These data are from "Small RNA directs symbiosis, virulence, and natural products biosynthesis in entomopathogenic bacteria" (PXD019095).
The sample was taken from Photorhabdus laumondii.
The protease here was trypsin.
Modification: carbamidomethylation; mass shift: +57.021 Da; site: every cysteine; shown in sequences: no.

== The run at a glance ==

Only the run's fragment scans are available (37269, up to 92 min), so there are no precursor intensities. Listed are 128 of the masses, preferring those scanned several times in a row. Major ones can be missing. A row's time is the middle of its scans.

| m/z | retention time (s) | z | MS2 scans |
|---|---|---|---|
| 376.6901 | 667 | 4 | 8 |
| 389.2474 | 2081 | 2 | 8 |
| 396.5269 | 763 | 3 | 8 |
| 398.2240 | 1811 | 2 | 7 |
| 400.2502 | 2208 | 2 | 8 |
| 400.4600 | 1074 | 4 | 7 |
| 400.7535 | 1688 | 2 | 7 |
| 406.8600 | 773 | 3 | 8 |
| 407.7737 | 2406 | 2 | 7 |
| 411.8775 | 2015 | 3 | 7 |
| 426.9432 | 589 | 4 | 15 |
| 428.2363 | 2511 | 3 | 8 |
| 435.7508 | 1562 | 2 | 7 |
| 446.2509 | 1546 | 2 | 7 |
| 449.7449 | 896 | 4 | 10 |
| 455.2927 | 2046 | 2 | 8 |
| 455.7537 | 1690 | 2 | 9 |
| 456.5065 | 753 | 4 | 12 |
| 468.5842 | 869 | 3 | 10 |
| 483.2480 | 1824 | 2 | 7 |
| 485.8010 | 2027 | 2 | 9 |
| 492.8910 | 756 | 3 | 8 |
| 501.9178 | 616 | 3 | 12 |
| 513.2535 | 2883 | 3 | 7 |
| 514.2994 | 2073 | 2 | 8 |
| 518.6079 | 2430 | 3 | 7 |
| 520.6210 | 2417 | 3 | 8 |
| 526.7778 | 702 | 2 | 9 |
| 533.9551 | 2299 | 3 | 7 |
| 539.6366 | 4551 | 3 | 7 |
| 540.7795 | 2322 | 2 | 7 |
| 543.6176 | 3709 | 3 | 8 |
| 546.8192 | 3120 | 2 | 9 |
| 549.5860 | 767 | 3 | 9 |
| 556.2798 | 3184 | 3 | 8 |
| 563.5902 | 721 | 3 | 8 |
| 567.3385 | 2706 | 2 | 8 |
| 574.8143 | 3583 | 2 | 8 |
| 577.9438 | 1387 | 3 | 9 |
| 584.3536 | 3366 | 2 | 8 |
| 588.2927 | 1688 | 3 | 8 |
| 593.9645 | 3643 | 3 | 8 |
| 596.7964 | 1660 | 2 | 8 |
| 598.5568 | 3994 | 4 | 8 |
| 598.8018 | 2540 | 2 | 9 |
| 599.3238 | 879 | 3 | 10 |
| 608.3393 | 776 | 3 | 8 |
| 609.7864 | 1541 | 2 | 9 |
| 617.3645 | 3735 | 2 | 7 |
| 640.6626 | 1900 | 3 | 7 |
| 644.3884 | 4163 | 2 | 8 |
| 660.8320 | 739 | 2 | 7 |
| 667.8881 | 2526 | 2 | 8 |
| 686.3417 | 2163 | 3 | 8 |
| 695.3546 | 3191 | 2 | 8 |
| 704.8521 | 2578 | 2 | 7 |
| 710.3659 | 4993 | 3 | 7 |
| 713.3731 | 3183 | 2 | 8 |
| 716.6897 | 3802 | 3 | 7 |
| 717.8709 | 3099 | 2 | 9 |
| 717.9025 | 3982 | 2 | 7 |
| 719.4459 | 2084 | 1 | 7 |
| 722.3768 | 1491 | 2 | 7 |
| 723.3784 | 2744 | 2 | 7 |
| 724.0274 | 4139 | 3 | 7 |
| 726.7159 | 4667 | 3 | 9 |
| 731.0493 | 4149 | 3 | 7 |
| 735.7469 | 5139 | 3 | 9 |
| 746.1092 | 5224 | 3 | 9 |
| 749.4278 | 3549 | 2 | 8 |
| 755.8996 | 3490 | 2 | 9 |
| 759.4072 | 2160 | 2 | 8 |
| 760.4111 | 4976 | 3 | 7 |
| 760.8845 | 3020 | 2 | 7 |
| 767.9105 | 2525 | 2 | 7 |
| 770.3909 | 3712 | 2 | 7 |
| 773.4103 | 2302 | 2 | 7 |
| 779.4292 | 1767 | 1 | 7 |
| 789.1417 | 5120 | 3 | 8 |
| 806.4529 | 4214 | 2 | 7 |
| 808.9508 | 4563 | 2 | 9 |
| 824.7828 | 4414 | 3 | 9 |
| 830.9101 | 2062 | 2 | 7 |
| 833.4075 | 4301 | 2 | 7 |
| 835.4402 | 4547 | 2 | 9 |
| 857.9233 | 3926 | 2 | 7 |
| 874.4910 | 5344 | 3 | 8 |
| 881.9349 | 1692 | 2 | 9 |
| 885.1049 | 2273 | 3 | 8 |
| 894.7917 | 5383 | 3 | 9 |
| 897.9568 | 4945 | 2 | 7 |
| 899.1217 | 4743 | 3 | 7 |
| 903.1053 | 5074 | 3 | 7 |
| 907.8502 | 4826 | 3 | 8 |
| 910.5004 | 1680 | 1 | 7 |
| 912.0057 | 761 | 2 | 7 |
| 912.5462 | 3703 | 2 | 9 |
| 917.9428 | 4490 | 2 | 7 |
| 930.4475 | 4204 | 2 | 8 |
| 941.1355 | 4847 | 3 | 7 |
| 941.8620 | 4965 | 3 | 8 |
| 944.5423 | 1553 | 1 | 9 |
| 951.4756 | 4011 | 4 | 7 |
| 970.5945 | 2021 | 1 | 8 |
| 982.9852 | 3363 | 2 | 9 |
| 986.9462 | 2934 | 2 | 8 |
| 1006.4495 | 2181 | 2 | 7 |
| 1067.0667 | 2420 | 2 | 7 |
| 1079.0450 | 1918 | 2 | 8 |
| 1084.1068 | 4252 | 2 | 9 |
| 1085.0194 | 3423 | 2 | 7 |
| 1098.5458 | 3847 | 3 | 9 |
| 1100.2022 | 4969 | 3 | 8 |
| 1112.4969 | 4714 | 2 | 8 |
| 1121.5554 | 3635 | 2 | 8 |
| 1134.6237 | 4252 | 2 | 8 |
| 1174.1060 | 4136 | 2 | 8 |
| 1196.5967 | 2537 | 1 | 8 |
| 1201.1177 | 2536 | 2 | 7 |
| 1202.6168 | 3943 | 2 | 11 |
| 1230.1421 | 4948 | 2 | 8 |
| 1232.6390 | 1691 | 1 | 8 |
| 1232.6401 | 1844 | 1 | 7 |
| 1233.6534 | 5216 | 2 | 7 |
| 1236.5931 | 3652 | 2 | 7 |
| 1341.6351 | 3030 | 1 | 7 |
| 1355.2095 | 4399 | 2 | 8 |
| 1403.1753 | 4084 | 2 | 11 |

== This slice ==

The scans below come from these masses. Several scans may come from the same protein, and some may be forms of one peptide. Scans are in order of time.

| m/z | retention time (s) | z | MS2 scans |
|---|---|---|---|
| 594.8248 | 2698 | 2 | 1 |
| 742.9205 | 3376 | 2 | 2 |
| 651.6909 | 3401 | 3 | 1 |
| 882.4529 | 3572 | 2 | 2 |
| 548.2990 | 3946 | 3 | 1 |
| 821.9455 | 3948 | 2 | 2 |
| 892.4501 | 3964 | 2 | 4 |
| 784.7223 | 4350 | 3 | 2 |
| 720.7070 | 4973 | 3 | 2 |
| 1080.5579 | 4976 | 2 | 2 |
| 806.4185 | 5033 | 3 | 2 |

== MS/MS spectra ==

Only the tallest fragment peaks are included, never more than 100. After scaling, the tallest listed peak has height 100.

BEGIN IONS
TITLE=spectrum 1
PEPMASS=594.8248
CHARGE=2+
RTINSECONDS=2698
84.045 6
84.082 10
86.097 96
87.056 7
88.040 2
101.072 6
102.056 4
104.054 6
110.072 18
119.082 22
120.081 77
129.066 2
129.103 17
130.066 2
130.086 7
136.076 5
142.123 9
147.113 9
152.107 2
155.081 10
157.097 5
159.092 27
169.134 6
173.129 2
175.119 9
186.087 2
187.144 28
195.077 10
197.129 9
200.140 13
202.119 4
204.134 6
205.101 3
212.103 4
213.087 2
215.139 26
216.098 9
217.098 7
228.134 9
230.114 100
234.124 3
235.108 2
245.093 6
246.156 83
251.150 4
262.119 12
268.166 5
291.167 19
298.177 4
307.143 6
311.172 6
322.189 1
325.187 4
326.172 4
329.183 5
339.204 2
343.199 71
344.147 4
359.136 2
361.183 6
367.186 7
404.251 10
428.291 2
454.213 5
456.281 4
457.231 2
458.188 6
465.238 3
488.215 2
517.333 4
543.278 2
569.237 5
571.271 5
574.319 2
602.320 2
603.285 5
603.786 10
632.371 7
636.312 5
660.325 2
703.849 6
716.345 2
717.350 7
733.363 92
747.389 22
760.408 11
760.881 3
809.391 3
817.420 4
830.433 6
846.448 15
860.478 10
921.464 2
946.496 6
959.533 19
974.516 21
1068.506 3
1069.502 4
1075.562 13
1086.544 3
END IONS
Putative IDs: not identified

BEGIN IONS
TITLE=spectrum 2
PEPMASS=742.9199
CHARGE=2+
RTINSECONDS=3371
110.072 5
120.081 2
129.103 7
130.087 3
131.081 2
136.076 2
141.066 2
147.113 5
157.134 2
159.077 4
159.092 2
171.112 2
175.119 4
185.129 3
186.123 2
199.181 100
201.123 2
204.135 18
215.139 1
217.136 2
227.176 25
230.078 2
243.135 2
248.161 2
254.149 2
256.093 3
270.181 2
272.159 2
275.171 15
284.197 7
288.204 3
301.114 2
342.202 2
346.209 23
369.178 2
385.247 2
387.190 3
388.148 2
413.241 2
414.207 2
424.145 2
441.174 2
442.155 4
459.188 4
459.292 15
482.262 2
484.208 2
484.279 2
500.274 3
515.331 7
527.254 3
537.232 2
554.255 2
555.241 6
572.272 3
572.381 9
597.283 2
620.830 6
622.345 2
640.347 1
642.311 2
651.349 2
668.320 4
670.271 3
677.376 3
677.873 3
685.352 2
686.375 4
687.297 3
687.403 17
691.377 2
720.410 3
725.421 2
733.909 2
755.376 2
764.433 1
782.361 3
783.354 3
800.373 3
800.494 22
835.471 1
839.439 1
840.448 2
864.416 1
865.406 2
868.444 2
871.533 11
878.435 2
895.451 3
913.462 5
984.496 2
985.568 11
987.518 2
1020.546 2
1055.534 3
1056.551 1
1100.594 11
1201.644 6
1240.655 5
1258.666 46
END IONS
Putative IDs:
#1 LIGTDNALDIIAAGK	confident
Peak assignments:
- y1-H2O, 129.10
- y1-NH3, 130.09
- int(GT-CO), 131.08
- int(GT-H2O), 141.07
- y1, 147.11
- int(AL-CO), 157.13
- int(GT), 159.08
- int(IG), 171.11
- int(AL), 185.13
- y2-H2O, 186.12
- a2, 199.18
- y2, 204.14
- b2, 227.18
- int(DN), 230.08
- int(IGT-H2O), 254.15
- int(IGT), 272.16
- y3, 275.17
- b3, 284.20
- int(DNA), 301.11
- int(LDI), 342.20
- y4, 346.21
- b4, 385.25
- int(IGTD), 387.19
- int(GTDN), 388.15
- int(ALDI), 413.24
- y5, 459.29
- b5-H2O, 482.26
- y10-H2O++, 484.28
- b5, 500.27
- y6, 572.38
- b6-NH3, 597.28
- y13-H2O++, 620.83
- b7-NH3, 668.32
- y14-H2O++, 677.38
- y14-H2O++ M+1, 677.87
- b7, 685.35
- y14++, 686.38
- y7, 687.40
- precursor-H2O++, 733.91
- y8, 800.49
- y9, 871.53
- b9-H2O, 895.45
- b9, 913.46
- y10, 985.57
- y11, 1100.59
- y12, 1201.64
- y13-H2O, 1240.66
- y13, 1258.67

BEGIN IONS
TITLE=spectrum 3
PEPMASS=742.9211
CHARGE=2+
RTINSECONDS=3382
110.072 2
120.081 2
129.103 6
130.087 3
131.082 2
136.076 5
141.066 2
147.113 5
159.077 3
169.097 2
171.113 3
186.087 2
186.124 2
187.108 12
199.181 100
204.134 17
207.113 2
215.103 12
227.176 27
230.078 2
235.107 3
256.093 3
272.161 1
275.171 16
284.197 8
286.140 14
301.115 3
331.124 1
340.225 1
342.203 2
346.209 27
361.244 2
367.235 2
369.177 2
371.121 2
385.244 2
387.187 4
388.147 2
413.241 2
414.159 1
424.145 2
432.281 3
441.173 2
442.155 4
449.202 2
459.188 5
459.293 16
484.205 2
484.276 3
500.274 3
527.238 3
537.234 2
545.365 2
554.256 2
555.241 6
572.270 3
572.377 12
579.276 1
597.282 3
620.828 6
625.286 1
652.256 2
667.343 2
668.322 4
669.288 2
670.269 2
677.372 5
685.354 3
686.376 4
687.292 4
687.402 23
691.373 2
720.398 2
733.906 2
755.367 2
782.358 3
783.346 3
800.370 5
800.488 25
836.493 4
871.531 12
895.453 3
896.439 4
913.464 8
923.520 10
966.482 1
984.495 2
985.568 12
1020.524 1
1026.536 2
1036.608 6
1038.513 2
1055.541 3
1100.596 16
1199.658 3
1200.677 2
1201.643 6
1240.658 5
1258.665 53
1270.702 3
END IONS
The same precursor as scan 2 and at about the same time. Shared peaks include scan 2's y7, y8, y9, y10, y11, y12, y13 and y14++.
Putative IDs:
#1 LIGTDNALDIIAAGK	confident
Peak assignments:
- y1-H2O, 129.10
- y1-NH3, 130.09
- int(GT-CO), 131.08
- int(GT-H2O), 141.07
- y1, 147.11
- int(GT), 159.08
- int(IG), 171.11
- int(NA), 186.09
- y2-H2O, 186.12
- y2-NH3, 187.11
- a2, 199.18
- y2, 204.13
- b2, 227.18
- int(DN), 230.08
- int(IGT), 272.16
- y3, 275.17
- b3, 284.20
- int(DNA), 301.12
- int(TDN), 331.12
- int(LDI), 342.20
- y4, 346.21
- b4-H2O, 367.24
- b4, 385.24
- int(IGTD), 387.19
- int(GTDN), 388.15
- int(ALDI), 413.24
- y5, 459.29
- b5, 500.27
- y6, 572.38
- y13-H2O++, 620.83
- b7-H2O, 667.34
- b7-NH3, 668.32
- y14-H2O++, 677.37
- b7, 685.35
- y14++, 686.38
- y7, 687.40
- y8, 800.49
- y9, 871.53
- b9-H2O, 895.45
- b9-NH3, 896.44
- b9, 913.46
- y10, 985.57
- y11, 1100.60
- y12, 1201.64
- y13-H2O, 1240.66
- y13, 1258.67
Probable co-eluting peptide: DVAYLSYQLATIK/2 at m/z 742.90, with b2 215.10, b3 286.14, y3 361.24, y4 432.28, b4 449.20, y5 545.37, y7 836.49, y8 923.52, y9 1036.61, y10 1199.66, y11 1270.70

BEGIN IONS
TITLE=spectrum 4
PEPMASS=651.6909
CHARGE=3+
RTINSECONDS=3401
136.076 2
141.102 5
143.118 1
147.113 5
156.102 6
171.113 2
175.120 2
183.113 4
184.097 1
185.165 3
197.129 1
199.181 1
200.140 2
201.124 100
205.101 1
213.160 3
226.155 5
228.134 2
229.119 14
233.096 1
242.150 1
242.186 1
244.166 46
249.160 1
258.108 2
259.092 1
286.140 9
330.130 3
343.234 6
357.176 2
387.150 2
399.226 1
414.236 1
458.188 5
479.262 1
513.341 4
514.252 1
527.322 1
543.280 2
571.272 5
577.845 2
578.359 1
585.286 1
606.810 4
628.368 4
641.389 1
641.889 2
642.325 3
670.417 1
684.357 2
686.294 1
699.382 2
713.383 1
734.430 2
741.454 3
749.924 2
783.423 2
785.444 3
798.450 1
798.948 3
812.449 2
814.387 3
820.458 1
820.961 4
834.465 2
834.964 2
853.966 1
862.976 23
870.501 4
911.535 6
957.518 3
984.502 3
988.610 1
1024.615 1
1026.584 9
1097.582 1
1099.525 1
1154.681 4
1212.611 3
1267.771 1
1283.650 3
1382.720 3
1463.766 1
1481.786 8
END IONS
Putative IDs:
#1 DIGAEEALKN[+0.9840]GLIDAVVPK	confident
Peak assignments:
- int(IG-CO), 143.12
- y1, 147.11
- int(IG), 171.11
- int(VP), 197.13
- a2, 201.12
- y2-H2O, 226.16
- b2, 229.12
- int(IGA), 242.15
- int(LK), 242.19
- y2, 244.17
- int(GAE), 258.11
- int(EE), 259.09
- b3, 286.14
- int(AEE), 330.13
- y3, 343.23
- b4, 357.18
- int(GAEE), 387.15
- int(N[+0.9840]GLI), 399.23
- int(LKN[+0.9840]G), 414.24
- y5, 513.34
- y11++, 577.85
- b12++, 606.81
- y6, 628.37
- b7, 686.29
- y14++, 734.43
- y7, 741.45
- y15++, 798.95
- y16++, 834.47
- y16++ M+1, 834.96
- y17-H2O++, 853.97
- y17++, 862.98
- y10, 1026.58
- b11, 1099.53
- y11, 1154.68
- b12, 1212.61
- y12, 1267.77

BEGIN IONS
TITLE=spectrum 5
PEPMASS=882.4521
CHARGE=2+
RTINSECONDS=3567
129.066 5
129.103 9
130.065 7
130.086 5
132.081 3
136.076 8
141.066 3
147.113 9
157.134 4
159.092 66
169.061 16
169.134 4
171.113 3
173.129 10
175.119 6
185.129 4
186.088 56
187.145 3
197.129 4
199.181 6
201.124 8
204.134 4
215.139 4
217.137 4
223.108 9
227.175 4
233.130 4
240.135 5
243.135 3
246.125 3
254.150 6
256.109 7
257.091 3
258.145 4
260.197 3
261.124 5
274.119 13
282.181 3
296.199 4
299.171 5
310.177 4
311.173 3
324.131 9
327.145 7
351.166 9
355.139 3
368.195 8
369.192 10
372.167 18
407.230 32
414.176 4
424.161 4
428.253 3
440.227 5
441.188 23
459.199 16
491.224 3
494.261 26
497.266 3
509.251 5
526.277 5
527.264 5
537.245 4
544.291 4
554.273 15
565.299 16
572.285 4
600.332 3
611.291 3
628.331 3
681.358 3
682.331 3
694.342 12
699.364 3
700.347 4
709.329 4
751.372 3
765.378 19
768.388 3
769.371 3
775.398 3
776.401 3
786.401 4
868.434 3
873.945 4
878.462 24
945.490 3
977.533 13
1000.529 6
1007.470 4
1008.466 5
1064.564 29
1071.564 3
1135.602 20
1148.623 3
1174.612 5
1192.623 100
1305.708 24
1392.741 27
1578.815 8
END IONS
Putative IDs: not identified

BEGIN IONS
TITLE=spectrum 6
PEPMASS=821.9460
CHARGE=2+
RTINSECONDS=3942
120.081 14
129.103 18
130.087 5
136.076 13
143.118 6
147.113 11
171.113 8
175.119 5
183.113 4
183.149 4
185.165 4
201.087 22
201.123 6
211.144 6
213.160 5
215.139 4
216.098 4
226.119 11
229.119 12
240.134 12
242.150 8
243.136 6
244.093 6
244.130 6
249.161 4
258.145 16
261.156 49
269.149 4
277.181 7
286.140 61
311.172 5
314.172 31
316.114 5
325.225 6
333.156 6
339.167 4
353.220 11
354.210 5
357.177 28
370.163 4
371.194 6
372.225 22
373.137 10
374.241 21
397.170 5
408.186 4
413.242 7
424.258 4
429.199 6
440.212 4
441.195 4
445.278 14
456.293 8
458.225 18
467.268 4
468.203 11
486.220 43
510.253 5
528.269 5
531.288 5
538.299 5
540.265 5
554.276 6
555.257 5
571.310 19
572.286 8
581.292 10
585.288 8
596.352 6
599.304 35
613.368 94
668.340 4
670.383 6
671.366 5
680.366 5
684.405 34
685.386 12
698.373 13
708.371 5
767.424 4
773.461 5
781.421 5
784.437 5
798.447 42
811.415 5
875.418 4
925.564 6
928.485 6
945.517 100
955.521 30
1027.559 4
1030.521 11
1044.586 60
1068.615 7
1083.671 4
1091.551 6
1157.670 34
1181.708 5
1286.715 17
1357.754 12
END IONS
Putative IDs:
#1 DGIAELVFNAPAAINK	confident
Peak assignments:
- immonium F, 120.08
- y1-H2O, 129.10
- y1-NH3, 130.09
- int(GI-CO), 143.12
- y1, 147.11
- int(GI), 171.11
- int(LV-CO), 185.17
- int(AE), 201.09
- int(LV), 213.16
- int(EL-CO), 215.14
- int(APA), 240.13
- int(GIA), 242.15
- int(EL), 243.14
- y2-NH3, 244.13
- a3, 258.15
- y2, 261.16
- b3, 286.14
- int(APAA), 311.17
- int(IAE), 314.17
- int(FNA), 333.16
- b4-H2O, 339.17
- int(PAAI), 353.22
- b4, 357.18
- int(GIAE), 371.19
- y3, 374.24
- int(AELV), 413.24
- y4, 445.28
- int(PAAIN), 467.27
- b5, 486.22
- a6, 571.31
- b6-H2O, 581.29
- b6, 599.30
- y6, 613.37
- a7, 670.38
- b7-H2O, 680.37
- y7, 684.41
- b7, 698.37
- y8-NH3, 781.42
- y8, 798.45
- y9-NH3, 928.49
- y9, 945.52
- y10-NH3, 1027.56
- b10, 1030.52
- y10, 1044.59
- y11, 1157.67
- y12, 1286.72
- y13, 1357.75
Probable co-eluting peptide: LDAGTGIVWQQLAGKPIIMVPQK/3 at m/z 821.80, with b2 229.12, y3 372.23, b5 458.23, y8 925.56, y11 1181.71

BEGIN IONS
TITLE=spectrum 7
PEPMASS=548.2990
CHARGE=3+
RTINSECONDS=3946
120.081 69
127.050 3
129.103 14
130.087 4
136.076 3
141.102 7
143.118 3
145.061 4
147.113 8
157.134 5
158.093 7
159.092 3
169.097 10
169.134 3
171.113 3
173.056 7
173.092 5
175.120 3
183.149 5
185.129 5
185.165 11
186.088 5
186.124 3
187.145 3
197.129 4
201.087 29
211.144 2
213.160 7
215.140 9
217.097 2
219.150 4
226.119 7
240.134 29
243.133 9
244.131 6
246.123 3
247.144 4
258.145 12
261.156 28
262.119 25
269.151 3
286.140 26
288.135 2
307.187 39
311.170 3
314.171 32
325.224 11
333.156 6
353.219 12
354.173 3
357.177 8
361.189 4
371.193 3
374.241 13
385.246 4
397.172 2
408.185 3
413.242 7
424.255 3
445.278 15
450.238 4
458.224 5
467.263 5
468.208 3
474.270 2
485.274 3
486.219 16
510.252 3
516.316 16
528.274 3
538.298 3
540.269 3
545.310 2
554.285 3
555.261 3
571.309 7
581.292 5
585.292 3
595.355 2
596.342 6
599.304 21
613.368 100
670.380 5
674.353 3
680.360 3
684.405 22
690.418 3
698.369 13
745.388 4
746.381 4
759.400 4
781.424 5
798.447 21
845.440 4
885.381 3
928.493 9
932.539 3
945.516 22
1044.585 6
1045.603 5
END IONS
The same neutral mass as scan 6, at another charge and at about the same time. Shared peaks include scan 6's y2, y3, y4, y6, y7, y8, y9 and y10.
Putative IDs:
#1 DGIAELVFNAPAAINK	confident
Peak assignments:
- immonium F, 120.08
- y1-H2O, 129.10
- y1-NH3, 130.09
- int(AP-CO), 141.10
- int(GI-CO), 143.12
- a2, 145.06
- y1, 147.11
- int(IA-CO), 157.13
- int(NA-CO), 158.09
- int(AP), 169.10
- int(GI), 171.11
- b2, 173.06
- int(AE-CO), 173.09
- int(IA), 185.13
- int(LV-CO), 185.17
- int(NA), 186.09
- int(AE), 201.09
- int(LV), 213.16
- int(EL-CO), 215.14
- int(VF-CO), 219.15
- int(APA), 240.13
- int(EL), 243.13
- y2-NH3, 244.13
- int(VF), 247.14
- a3, 258.15
- y2, 261.16
- int(FN), 262.12
- b3, 286.14
- y6++, 307.19
- int(APAA), 311.17
- int(IAE), 314.17
- int(FNA), 333.16
- int(PAAI), 353.22
- int(NAPA), 354.17
- b4, 357.18
- int(VFN), 361.19
- int(GIAE), 371.19
- y3, 374.24
- int(AELV), 413.24
- y4, 445.28
- a5, 458.22
- int(PAAIN), 467.26
- b5-H2O, 468.21
- int(LVFN), 474.27
- b5, 486.22
- y5, 516.32
- a6, 571.31
- b6-H2O, 581.29
- y6-NH3, 596.34
- b6, 599.30
- y6, 613.37
- a7, 670.38
- b7-H2O, 680.36
- y7, 684.41
- b7, 698.37
- y8-NH3, 781.42
- y8, 798.45
- b8, 845.44
- y9-NH3, 928.49
- y9, 945.52
- y10, 1044.59
- y10 M+1, 1045.60

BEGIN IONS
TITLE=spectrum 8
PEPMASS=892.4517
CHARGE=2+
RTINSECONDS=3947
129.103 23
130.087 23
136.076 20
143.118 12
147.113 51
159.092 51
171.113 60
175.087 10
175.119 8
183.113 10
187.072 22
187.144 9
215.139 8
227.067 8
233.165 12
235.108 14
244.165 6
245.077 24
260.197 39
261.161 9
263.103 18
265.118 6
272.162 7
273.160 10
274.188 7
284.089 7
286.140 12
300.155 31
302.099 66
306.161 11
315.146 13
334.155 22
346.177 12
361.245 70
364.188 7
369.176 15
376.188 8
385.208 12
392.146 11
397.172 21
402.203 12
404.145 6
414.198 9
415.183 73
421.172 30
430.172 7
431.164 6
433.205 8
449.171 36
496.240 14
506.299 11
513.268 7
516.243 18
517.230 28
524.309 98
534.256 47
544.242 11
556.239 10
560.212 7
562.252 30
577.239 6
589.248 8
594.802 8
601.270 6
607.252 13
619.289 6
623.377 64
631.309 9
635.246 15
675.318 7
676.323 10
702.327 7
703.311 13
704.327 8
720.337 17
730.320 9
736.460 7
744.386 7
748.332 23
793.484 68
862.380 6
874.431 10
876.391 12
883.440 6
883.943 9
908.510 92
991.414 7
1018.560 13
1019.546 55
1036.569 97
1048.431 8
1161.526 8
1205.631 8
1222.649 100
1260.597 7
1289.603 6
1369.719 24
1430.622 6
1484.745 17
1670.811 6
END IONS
Putative IDs:
#1 LGEDFWQDGIVYTIK	confident
Peak assignments:
- y1-H2O, 129.10
- y1-NH3, 130.09
- immonium Y, 136.08
- a2, 143.12
- y1, 147.11
- immonium W, 159.09
- b2, 171.11
- int(GE), 187.07
- int(TI-CO), 187.14
- int(TI), 215.14
- int(ED-H2O), 227.07
- int(DF-CO), 235.11
- int(ED), 245.08
- y2, 260.20
- int(DF), 263.10
- int(YT), 265.12
- a3, 272.16
- int(GED-H2O), 284.09
- int(DGI), 286.14
- b3, 300.16
- int(GED), 302.10
- int(FW-CO), 306.16
- int(WQ), 315.15
- int(FW), 334.16
- int(VYT-H2O), 346.18
- y3, 361.25
- int(VYT), 364.19
- int(DGIV), 385.21
- int(EDF), 392.15
- b4-H2O, 397.17
- int(QDGI), 414.20
- b4, 415.18
- int(WQD), 430.17
- int(GEDF), 449.17
- y4-H2O, 506.30
- y4, 524.31
- a5, 534.26
- b5-H2O, 544.24
- b5, 562.25
- int(DFWQ), 577.24
- y5, 623.38
- a6, 720.34
- b6-H2O, 730.32
- y6, 736.46
- b6, 748.33
- y7, 793.48
- b7, 876.39
- precursor-H2O++, 883.44
- precursor-NH3++, 883.94
- y8, 908.51
- b8, 991.41
- y9-H2O, 1018.56
- y9-NH3, 1019.55
- y9, 1036.57
- b9, 1048.43
- b10, 1161.53
- y10-NH3, 1205.63
- y10, 1222.65
- b11, 1260.60
- y11, 1369.72
- y12, 1484.75
- y14, 1670.81

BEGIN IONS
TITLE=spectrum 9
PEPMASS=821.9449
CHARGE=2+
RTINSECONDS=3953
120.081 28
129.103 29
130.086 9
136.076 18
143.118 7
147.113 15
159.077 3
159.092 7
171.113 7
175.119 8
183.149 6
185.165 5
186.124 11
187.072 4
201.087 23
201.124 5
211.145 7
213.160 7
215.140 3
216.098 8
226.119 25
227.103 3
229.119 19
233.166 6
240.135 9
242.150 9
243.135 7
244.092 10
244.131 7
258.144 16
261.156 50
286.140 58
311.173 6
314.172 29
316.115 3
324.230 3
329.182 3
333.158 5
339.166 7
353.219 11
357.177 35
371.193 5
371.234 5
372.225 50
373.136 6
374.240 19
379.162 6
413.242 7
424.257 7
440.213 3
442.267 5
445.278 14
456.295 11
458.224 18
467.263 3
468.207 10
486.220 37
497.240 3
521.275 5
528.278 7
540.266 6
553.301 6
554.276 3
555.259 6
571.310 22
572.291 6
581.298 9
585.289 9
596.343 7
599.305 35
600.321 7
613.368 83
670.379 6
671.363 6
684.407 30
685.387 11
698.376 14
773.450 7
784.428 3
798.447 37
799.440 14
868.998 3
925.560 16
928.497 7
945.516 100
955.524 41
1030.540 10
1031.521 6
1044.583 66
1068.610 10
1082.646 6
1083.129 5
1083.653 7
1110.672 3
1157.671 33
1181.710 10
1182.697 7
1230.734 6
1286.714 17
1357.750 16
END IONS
Same neutral mass as scan 7, at another charge and at about the same time. Shared peaks include that scan's y2, y3, y4, y6, y7, y8, y9 and y10.
Putative IDs:
#1 DGIAELVFNAPAAINK	confident
Peak assignments:
- immonium F, 120.08
- y1-H2O, 129.10
- y1-NH3, 130.09
- int(GI-CO), 143.12
- y1, 147.11
- int(GI), 171.11
- int(LV-CO), 185.17
- int(AE), 201.09
- int(LV), 213.16
- int(EL-CO), 215.14
- int(APA), 240.14
- int(GIA), 242.15
- int(EL), 243.14
- y2-NH3, 244.13
- a3, 258.14
- y2, 261.16
- b3, 286.14
- int(APAA), 311.17
- int(IAE), 314.17
- a4, 329.18
- int(FNA), 333.16
- b4-H2O, 339.17
- int(PAAI), 353.22
- b4, 357.18
- int(GIAE), 371.19
- y3, 374.24
- int(AELV), 413.24
- y4, 445.28
- int(PAAIN), 467.26
- b5-H2O, 468.21
- b5, 486.22
- a6, 571.31
- b6-H2O, 581.30
- y6-NH3, 596.34
- b6, 599.31
- y6, 613.37
- y13-H2O++, 670.38
- y7, 684.41
- b7, 698.38
- y8, 798.45
- y8 M+1, 799.44
- y9-NH3, 928.50
- y9, 945.52
- y10, 1044.58
- y11, 1157.67
- y12, 1286.71
- y13, 1357.75
Probable co-eluting peptide: LDAGTGIVWQQLAGKPIIMVPQK/3 at m/z 821.80, with b2 229.12, y3 372.23, b5 458.22, y8 925.56, y10 1110.67, y11 1181.71

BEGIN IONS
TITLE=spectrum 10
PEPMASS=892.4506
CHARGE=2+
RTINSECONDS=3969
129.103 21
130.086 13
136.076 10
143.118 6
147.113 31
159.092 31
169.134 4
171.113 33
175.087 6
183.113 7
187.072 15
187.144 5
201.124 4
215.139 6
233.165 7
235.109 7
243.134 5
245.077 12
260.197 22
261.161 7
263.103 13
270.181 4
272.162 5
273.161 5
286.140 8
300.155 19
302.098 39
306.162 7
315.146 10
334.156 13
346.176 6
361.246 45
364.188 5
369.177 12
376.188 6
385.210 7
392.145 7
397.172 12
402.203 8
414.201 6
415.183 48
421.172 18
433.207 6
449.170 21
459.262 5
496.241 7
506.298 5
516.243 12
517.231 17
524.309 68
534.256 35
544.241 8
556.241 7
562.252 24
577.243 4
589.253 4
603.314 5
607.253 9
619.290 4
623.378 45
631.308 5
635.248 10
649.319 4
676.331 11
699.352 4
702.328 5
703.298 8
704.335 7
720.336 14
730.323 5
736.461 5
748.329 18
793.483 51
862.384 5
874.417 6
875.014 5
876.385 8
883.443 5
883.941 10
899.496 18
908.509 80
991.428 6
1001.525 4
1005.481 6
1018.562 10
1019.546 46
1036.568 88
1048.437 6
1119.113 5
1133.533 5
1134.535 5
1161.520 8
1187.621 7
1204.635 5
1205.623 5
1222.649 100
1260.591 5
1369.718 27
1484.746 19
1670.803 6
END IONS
Same precursor as scan 8 and at about the same time. Recurring here: that scan's y6, y7, y8, y9, y10, y11, y12 and y14.
Putative IDs:
#1 LGEDFWQDGIVYTIK	confident
Peak assignments:
- y1-H2O, 129.10
- y1-NH3, 130.09
- immonium Y, 136.08
- a2, 143.12
- y1, 147.11
- immonium W, 159.09
- b2, 171.11
- int(GE), 187.07
- int(TI-CO), 187.14
- int(TI), 215.14
- int(DF-CO), 235.11
- int(ED), 245.08
- y2, 260.20
- int(DF), 263.10
- int(GIV), 270.18
- a3, 272.16
- int(DGI), 286.14
- b3, 300.16
- int(GED), 302.10
- int(FW-CO), 306.16
- int(WQ), 315.15
- int(FW), 334.16
- int(VYT-H2O), 346.18
- y3, 361.25
- int(VYT), 364.19
- int(DGIV), 385.21
- int(EDF), 392.15
- b4-H2O, 397.17
- int(QDGI), 414.20
- b4, 415.18
- int(GEDF), 449.17
- y4-H2O, 506.30
- y4, 524.31
- a5, 534.26
- b5-H2O, 544.24
- b5, 562.25
- int(DFWQ), 577.24
- y10-NH3++, 603.31
- y5, 623.38
- a6, 720.34
- b6-H2O, 730.32
- y6, 736.46
- b6, 748.33
- y7, 793.48
- b7, 876.39
- precursor-H2O++, 883.44
- precursor-NH3++, 883.94
- y8, 908.51
- y9-H2O, 1018.56
- y9-NH3, 1019.55
- y9, 1036.57
- b9, 1048.44
- a10, 1133.53
- a10 M+1, 1134.54
- b10, 1161.52
- y10-H2O, 1204.64
- y10-NH3, 1205.62
- y10, 1222.65
- b11, 1260.59
- y11, 1369.72
- y12, 1484.75
- y14, 1670.80

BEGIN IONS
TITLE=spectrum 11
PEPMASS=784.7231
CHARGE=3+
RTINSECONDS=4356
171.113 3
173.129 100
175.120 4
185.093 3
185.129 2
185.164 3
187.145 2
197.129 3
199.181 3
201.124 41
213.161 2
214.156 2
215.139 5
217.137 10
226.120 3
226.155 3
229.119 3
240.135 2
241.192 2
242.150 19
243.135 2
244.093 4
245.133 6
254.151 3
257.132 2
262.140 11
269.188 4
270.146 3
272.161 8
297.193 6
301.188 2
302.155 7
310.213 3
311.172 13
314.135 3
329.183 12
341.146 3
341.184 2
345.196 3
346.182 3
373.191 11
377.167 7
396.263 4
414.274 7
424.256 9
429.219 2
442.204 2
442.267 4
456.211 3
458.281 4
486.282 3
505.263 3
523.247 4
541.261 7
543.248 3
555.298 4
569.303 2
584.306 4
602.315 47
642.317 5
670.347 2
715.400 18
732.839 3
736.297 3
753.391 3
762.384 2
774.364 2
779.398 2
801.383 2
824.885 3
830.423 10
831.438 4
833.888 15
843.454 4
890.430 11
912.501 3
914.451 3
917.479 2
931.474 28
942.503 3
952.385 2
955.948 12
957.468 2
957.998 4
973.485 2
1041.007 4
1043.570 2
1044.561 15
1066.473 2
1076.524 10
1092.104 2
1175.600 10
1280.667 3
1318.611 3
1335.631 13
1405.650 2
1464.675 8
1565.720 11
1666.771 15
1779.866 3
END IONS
Putative IDs: no reliable match

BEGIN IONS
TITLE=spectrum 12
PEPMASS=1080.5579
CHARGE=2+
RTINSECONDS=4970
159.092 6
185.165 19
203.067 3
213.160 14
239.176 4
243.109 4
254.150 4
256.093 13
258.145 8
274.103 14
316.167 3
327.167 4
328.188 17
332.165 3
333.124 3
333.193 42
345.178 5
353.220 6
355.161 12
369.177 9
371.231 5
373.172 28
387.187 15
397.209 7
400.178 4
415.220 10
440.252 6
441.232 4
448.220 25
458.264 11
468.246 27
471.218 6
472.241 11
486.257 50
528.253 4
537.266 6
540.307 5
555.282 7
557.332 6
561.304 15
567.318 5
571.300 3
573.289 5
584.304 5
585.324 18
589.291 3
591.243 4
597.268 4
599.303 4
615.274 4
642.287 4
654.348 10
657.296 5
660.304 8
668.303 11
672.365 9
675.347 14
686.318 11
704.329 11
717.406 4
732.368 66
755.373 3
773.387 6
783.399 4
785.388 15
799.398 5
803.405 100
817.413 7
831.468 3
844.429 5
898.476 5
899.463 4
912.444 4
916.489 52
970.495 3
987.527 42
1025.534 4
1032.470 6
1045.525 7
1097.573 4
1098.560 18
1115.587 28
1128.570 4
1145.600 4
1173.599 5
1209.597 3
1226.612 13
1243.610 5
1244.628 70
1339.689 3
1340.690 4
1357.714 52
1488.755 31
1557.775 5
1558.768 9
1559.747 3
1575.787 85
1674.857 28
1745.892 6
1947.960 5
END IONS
Putative IDs:
#1 LVDSAVSMLEQAIAGNLDWK	confident
Peak assignments:
- immonium W, 159.09
- a2, 185.17
- int(DS), 203.07
- b2, 213.16
- int(AGN), 243.11
- int(DSA-H2O), 256.09
- int(SAV), 258.15
- int(DSA), 274.10
- y2-NH3, 316.17
- b3, 328.19
- int(SML), 332.17
- y2, 333.19
- int(SAVS), 345.18
- int(VDSA), 373.17
- b4-H2O, 397.21
- int(GNLD), 400.18
- b4, 415.22
- y3, 448.22
- a5, 458.26
- b5-H2O, 468.25
- b5, 486.26
- a6, 557.33
- y4, 561.30
- b6-H2O, 567.32
- b6, 585.32
- b7-H2O, 654.35
- y5, 675.35
- y6, 732.37
- b8-H2O, 785.39
- b8, 803.41
- b9-H2O, 898.48
- y8-NH3, 899.46
- b9, 916.49
- y9-NH3, 970.50
- y9, 987.53
- b10, 1045.53
- y10-H2O, 1097.57
- y10-NH3, 1098.56
- y10, 1115.59
- b12-H2O, 1226.61
- b12, 1244.63
- b13-H2O, 1339.69
- b13-NH3, 1340.69
- b13, 1357.71
- y13, 1488.76
- y14-H2O, 1557.78
- y14-NH3, 1558.77
- y14-NH3 M+1, 1559.75
- y14, 1575.79
- y15, 1674.86
- y16, 1745.89
- y18, 1947.96

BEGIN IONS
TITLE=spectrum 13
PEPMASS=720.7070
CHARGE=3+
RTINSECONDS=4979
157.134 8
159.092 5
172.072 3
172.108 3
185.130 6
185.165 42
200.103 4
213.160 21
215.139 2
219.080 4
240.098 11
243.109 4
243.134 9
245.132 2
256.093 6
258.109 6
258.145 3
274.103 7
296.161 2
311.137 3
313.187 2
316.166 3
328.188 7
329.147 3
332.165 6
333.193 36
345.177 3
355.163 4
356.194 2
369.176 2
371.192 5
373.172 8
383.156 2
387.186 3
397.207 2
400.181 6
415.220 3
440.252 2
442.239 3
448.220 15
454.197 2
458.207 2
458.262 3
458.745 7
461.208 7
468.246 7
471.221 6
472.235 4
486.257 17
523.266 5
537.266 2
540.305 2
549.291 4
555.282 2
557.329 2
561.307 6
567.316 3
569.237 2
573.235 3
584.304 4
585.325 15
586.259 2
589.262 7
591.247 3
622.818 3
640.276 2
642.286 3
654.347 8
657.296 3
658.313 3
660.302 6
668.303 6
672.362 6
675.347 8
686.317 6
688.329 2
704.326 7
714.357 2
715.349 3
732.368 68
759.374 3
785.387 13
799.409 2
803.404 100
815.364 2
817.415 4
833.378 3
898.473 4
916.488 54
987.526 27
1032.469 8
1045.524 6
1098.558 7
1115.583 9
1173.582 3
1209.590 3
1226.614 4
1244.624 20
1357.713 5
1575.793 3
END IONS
Same neutral mass as scan 12, in a different charge state and at about the same time. Shared peaks include that scan's y2, y3, y4, y5, y6, y9, y10 and y14.
Putative IDs:
#1 LVDSAVSMLEQAIAGNLDWK	confident
Peak assignments:
- int(AI-CO), 157.13
- immonium W, 159.09
- int(GN), 172.07
- int(QA-CO), 172.11
- int(AI), 185.13
- a2, 185.17
- int(QA), 200.10
- b2, 213.16
- int(LE-CO), 215.14
- int(SM), 219.08
- int(EQ-H2O), 240.10
- int(AGN), 243.11
- int(LE), 243.13
- int(ML), 245.13
- int(DSA-H2O), 256.09
- int(EQ), 258.11
- int(SAV), 258.15
- int(DSA), 274.10
- int(EQA-H2O), 311.14
- int(QAI), 313.19
- y2-NH3, 316.17
- b3, 328.19
- int(EQA), 329.15
- int(SML), 332.17
- y2, 333.19
- int(SAVS), 345.18
- int(IAGN), 356.19
- int(LEQ), 371.19
- int(VDSA), 373.17
- b4-H2O, 397.21
- int(GNLD), 400.18
- b4, 415.22
- y3, 448.22
- a5, 458.26
- y8++, 458.75
- int(SMLE), 461.21
- b5-H2O, 468.25
- b5, 486.26
- y10-H2O++, 549.29
- a6, 557.33
- y4, 561.31
- b6-H2O, 567.32
- b6, 585.33
- y11++, 622.82
- b7-H2O, 654.35
- y5-NH3, 658.31
- b7, 672.36
- y5, 675.35
- y6-H2O, 714.36
- y6-NH3, 715.35
- y6, 732.37
- b8-H2O, 785.39
- b8, 803.40
- b9-H2O, 898.47
- b9, 916.49
- y9, 987.53
- b10, 1045.52
- y10-NH3, 1098.56
- y10, 1115.58
- b11, 1173.58
- b12-H2O, 1226.61
- b12, 1244.62
- b13, 1357.71
- y14, 1575.79

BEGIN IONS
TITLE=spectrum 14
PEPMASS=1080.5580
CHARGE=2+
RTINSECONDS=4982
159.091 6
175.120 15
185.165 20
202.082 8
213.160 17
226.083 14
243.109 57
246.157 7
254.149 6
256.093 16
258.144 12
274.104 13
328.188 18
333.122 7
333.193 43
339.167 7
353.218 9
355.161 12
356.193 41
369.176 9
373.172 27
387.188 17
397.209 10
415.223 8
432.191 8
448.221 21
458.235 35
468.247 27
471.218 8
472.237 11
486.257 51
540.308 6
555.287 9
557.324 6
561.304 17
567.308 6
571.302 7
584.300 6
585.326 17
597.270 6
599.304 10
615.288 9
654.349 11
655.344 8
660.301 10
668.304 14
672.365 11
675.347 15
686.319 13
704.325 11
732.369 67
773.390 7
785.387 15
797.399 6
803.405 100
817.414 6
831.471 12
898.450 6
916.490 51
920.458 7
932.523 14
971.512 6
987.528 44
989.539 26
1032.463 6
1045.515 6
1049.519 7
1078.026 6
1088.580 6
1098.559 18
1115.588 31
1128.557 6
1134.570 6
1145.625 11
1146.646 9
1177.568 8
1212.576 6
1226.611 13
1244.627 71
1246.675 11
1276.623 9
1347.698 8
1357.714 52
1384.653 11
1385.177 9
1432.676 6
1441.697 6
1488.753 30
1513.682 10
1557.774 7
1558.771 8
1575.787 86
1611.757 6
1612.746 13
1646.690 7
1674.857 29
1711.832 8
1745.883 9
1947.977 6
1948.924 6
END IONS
The same precursor as scan 12 and at about the same time. Shared peaks include scan 12's y6, y9, y10, y13, y14, y15, y16 and y18.
Putative IDs:
#1 LVDSAVSMLEQAIAGNLDWK	confident
Peak assignments:
- immonium W, 159.09
- a2, 185.17
- b2, 213.16
- int(AGN), 243.11
- int(DSA-H2O), 256.09
- int(SAV), 258.14
- int(DSA), 274.10
- b3, 328.19
- y2, 333.19
- int(IAGN), 356.19
- int(VDSA), 373.17
- b4-H2O, 397.21
- b4, 415.22
- y3, 448.22
- b5-H2O, 468.25
- b5, 486.26
- a6, 557.32
- y4, 561.30
- b6-H2O, 567.31
- b6, 585.33
- b7-H2O, 654.35
- b7-H2O M+1, 655.34
- b7, 672.37
- y5, 675.35
- y6, 732.37
- b8-H2O, 785.39
- b8, 803.41
- b9, 916.49
- y9, 987.53
- b10, 1045.52
- y10-NH3, 1098.56
- y10, 1115.59
- b12-H2O, 1226.61
- b12, 1244.63
- b13, 1357.71
- y13, 1488.75
- y14-H2O, 1557.77
- y14-NH3, 1558.77
- y14, 1575.79
- y15, 1674.86
- y16, 1745.88
- y18, 1947.98

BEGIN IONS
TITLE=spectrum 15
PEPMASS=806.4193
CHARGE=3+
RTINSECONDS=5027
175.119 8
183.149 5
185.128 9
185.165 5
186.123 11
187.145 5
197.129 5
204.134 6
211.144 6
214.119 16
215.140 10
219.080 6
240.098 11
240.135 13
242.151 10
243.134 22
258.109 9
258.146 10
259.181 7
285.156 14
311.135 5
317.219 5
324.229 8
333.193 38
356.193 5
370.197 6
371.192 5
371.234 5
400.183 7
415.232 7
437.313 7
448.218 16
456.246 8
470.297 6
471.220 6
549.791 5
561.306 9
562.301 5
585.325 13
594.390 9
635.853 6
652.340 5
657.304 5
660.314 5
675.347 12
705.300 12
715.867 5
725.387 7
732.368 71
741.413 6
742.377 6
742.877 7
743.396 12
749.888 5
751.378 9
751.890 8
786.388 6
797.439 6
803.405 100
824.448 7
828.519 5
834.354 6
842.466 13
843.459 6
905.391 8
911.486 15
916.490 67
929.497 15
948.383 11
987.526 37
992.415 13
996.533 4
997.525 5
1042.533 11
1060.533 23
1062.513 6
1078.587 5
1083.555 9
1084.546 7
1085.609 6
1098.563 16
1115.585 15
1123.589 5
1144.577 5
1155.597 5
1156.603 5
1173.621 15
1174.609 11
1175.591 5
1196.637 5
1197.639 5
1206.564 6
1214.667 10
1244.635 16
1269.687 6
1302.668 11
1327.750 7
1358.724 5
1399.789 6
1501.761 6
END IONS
Compared with scan 14, the neutral mass is about 257.13 Da heavier. Shared peaks include scan 14's y2, y3, y4, y5, y6, y9 and y10. Moved by the same mass: scan 14's b2 to 470.30 (b4 here), b3 to 585.33 (b5 here), b5 to 743.40 (b7 here), b6 to 842.47 (b8 here), b7 to 929.50 (b9 here).
Putative IDs:
#1 EKLVDSAVSMLEQAIAGNLDWK	confident
Peak assignments:
- int(AI), 185.13
- int(LE-CO), 215.14
- int(SM), 219.08
- int(EQ-H2O), 240.10
- b2-H2O, 240.14
- int(IAG), 242.15
- int(LE), 243.13
- int(EQ), 258.11
- b2, 258.15
- int(GNL), 285.16
- y2, 333.19
- int(IAGN), 356.19
- int(LEQ), 371.19
- b3, 371.23
- int(GNLD), 400.18
- y3, 448.22
- b9-H2O++, 456.25
- b4, 470.30
- y10-NH3++, 549.79
- y4, 561.31
- y4 M+1, 562.30
- b5, 585.33
- y5, 675.35
- b13++, 715.87
- b7-H2O, 725.39
- y6, 732.37
- b14-H2O++, 742.38
- b14-NH3++, 742.88
- b7, 743.40
- b14++, 751.38
- b14++ M+1, 751.89
- y7-NH3, 786.39
- y7, 803.41
- b8-H2O, 824.45
- b8, 842.47
- b16++, 843.46
- b9-H2O, 911.49
- y8, 916.49
- b9, 929.50
- y9, 987.53
- b10-H2O, 1042.53
- b10, 1060.53
- y10-NH3, 1098.56
- y10, 1115.59
- b11-H2O, 1155.60
- b11-NH3, 1156.60
- b11, 1173.62
- b11 M+1, 1174.61
- y11, 1244.64
- b12, 1302.67
- b14, 1501.76

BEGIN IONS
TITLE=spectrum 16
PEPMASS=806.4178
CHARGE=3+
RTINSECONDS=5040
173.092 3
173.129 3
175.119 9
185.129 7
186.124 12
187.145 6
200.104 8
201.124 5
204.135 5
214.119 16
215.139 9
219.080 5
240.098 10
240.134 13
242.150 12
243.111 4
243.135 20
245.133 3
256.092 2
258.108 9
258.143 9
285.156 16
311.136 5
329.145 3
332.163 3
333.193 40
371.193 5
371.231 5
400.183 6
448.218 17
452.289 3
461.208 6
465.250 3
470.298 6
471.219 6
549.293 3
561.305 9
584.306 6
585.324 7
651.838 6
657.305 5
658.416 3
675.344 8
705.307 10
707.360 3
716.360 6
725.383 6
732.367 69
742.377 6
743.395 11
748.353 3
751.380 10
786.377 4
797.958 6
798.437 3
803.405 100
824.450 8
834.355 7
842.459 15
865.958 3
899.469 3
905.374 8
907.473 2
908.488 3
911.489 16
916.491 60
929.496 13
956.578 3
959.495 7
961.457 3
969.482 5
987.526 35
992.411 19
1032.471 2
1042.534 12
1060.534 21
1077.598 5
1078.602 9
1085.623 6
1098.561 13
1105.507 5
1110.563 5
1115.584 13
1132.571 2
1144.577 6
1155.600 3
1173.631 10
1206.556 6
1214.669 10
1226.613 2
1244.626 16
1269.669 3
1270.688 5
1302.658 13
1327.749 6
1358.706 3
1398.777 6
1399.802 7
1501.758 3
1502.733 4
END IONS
The same precursor as scan 15 and at about the same time. Shared peaks include scan 15's y4, y5, y6, y7, y8, y9, y10 and y11.
Putative IDs:
#1 EKLVDSAVSMLEQAIAGNLDWK	confident
Peak assignments:
- int(AI), 185.13
- int(QA), 200.10
- int(LE-CO), 215.14
- int(SM), 219.08
- int(EQ-H2O), 240.10
- b2-H2O, 240.13
- int(IAG), 242.15
- int(AGN), 243.11
- int(LE), 243.14
- int(ML), 245.13
- int(EQ), 258.11
- b2, 258.14
- int(GNL), 285.16
- int(EQA-H2O), 311.14
- int(EQA), 329.15
- int(SML), 332.16
- y2, 333.19
- int(LEQ), 371.19
- b3, 371.23
- int(GNLD), 400.18
- y3, 448.22
- b4-H2O, 452.29
- int(SMLE), 461.21
- b9++, 465.25
- b4, 470.30
- y10-H2O++, 549.29
- y4, 561.31
- b5, 585.32
- b12++, 651.84
- y5, 675.34
- b13-NH3++, 707.36
- b7-H2O, 725.38
- y6, 732.37
- b14-H2O++, 742.38
- b7, 743.40
- b14++, 751.38
- y7-NH3, 786.38
- y7, 803.41
- b8-H2O, 824.45
- b8, 842.46
- y8-NH3, 899.47
- b9-H2O, 911.49
- y8, 916.49
- b9, 929.50
- y9, 987.53
- b10-H2O, 1042.53
- b10, 1060.53
- y10-NH3, 1098.56
- y10, 1115.58
- b11-H2O, 1155.60
- b11, 1173.63
- y11-H2O, 1226.61
- y11, 1244.63
- b12, 1302.66
- b14, 1501.76

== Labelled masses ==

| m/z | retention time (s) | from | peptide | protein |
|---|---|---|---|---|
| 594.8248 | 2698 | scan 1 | not assigned | - |
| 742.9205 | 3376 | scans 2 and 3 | LIGTDNALDIIAAGK | fadB |
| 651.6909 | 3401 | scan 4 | DIGAEEALKN[+0.9840]GLIDAVVPK | fadB |
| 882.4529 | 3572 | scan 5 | not assigned | - |
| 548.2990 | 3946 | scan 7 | DGIAELVFNAPAAINK | fadB |
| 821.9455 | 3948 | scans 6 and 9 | DGIAELVFNAPAAINK | fadB |
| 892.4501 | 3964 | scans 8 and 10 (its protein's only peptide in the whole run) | LGEDFWQDGIVYTIK | Ion channel protein Tsx (A0A6L9JRN5) (rests on one peptide) |
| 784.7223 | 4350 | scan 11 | not assigned | - |
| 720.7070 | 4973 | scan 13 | LVDSAVSMLEQAIAGNLDWK | fadB |
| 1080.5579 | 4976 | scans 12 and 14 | LVDSAVSMLEQAIAGNLDWK | fadB |
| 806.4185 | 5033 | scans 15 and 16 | EKLVDSAVSMLEQAIAGNLDWK | fadB |

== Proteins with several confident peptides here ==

- Scans 2, 3, 4, 6, 7, 9, 12, 13, 14, 15 and 16: 5 peptides of Fatty acid oxidation complex subunit alpha (fadB, Q7MZ92). These scans cover residues 15-30 and 157-212 of its 728 residues.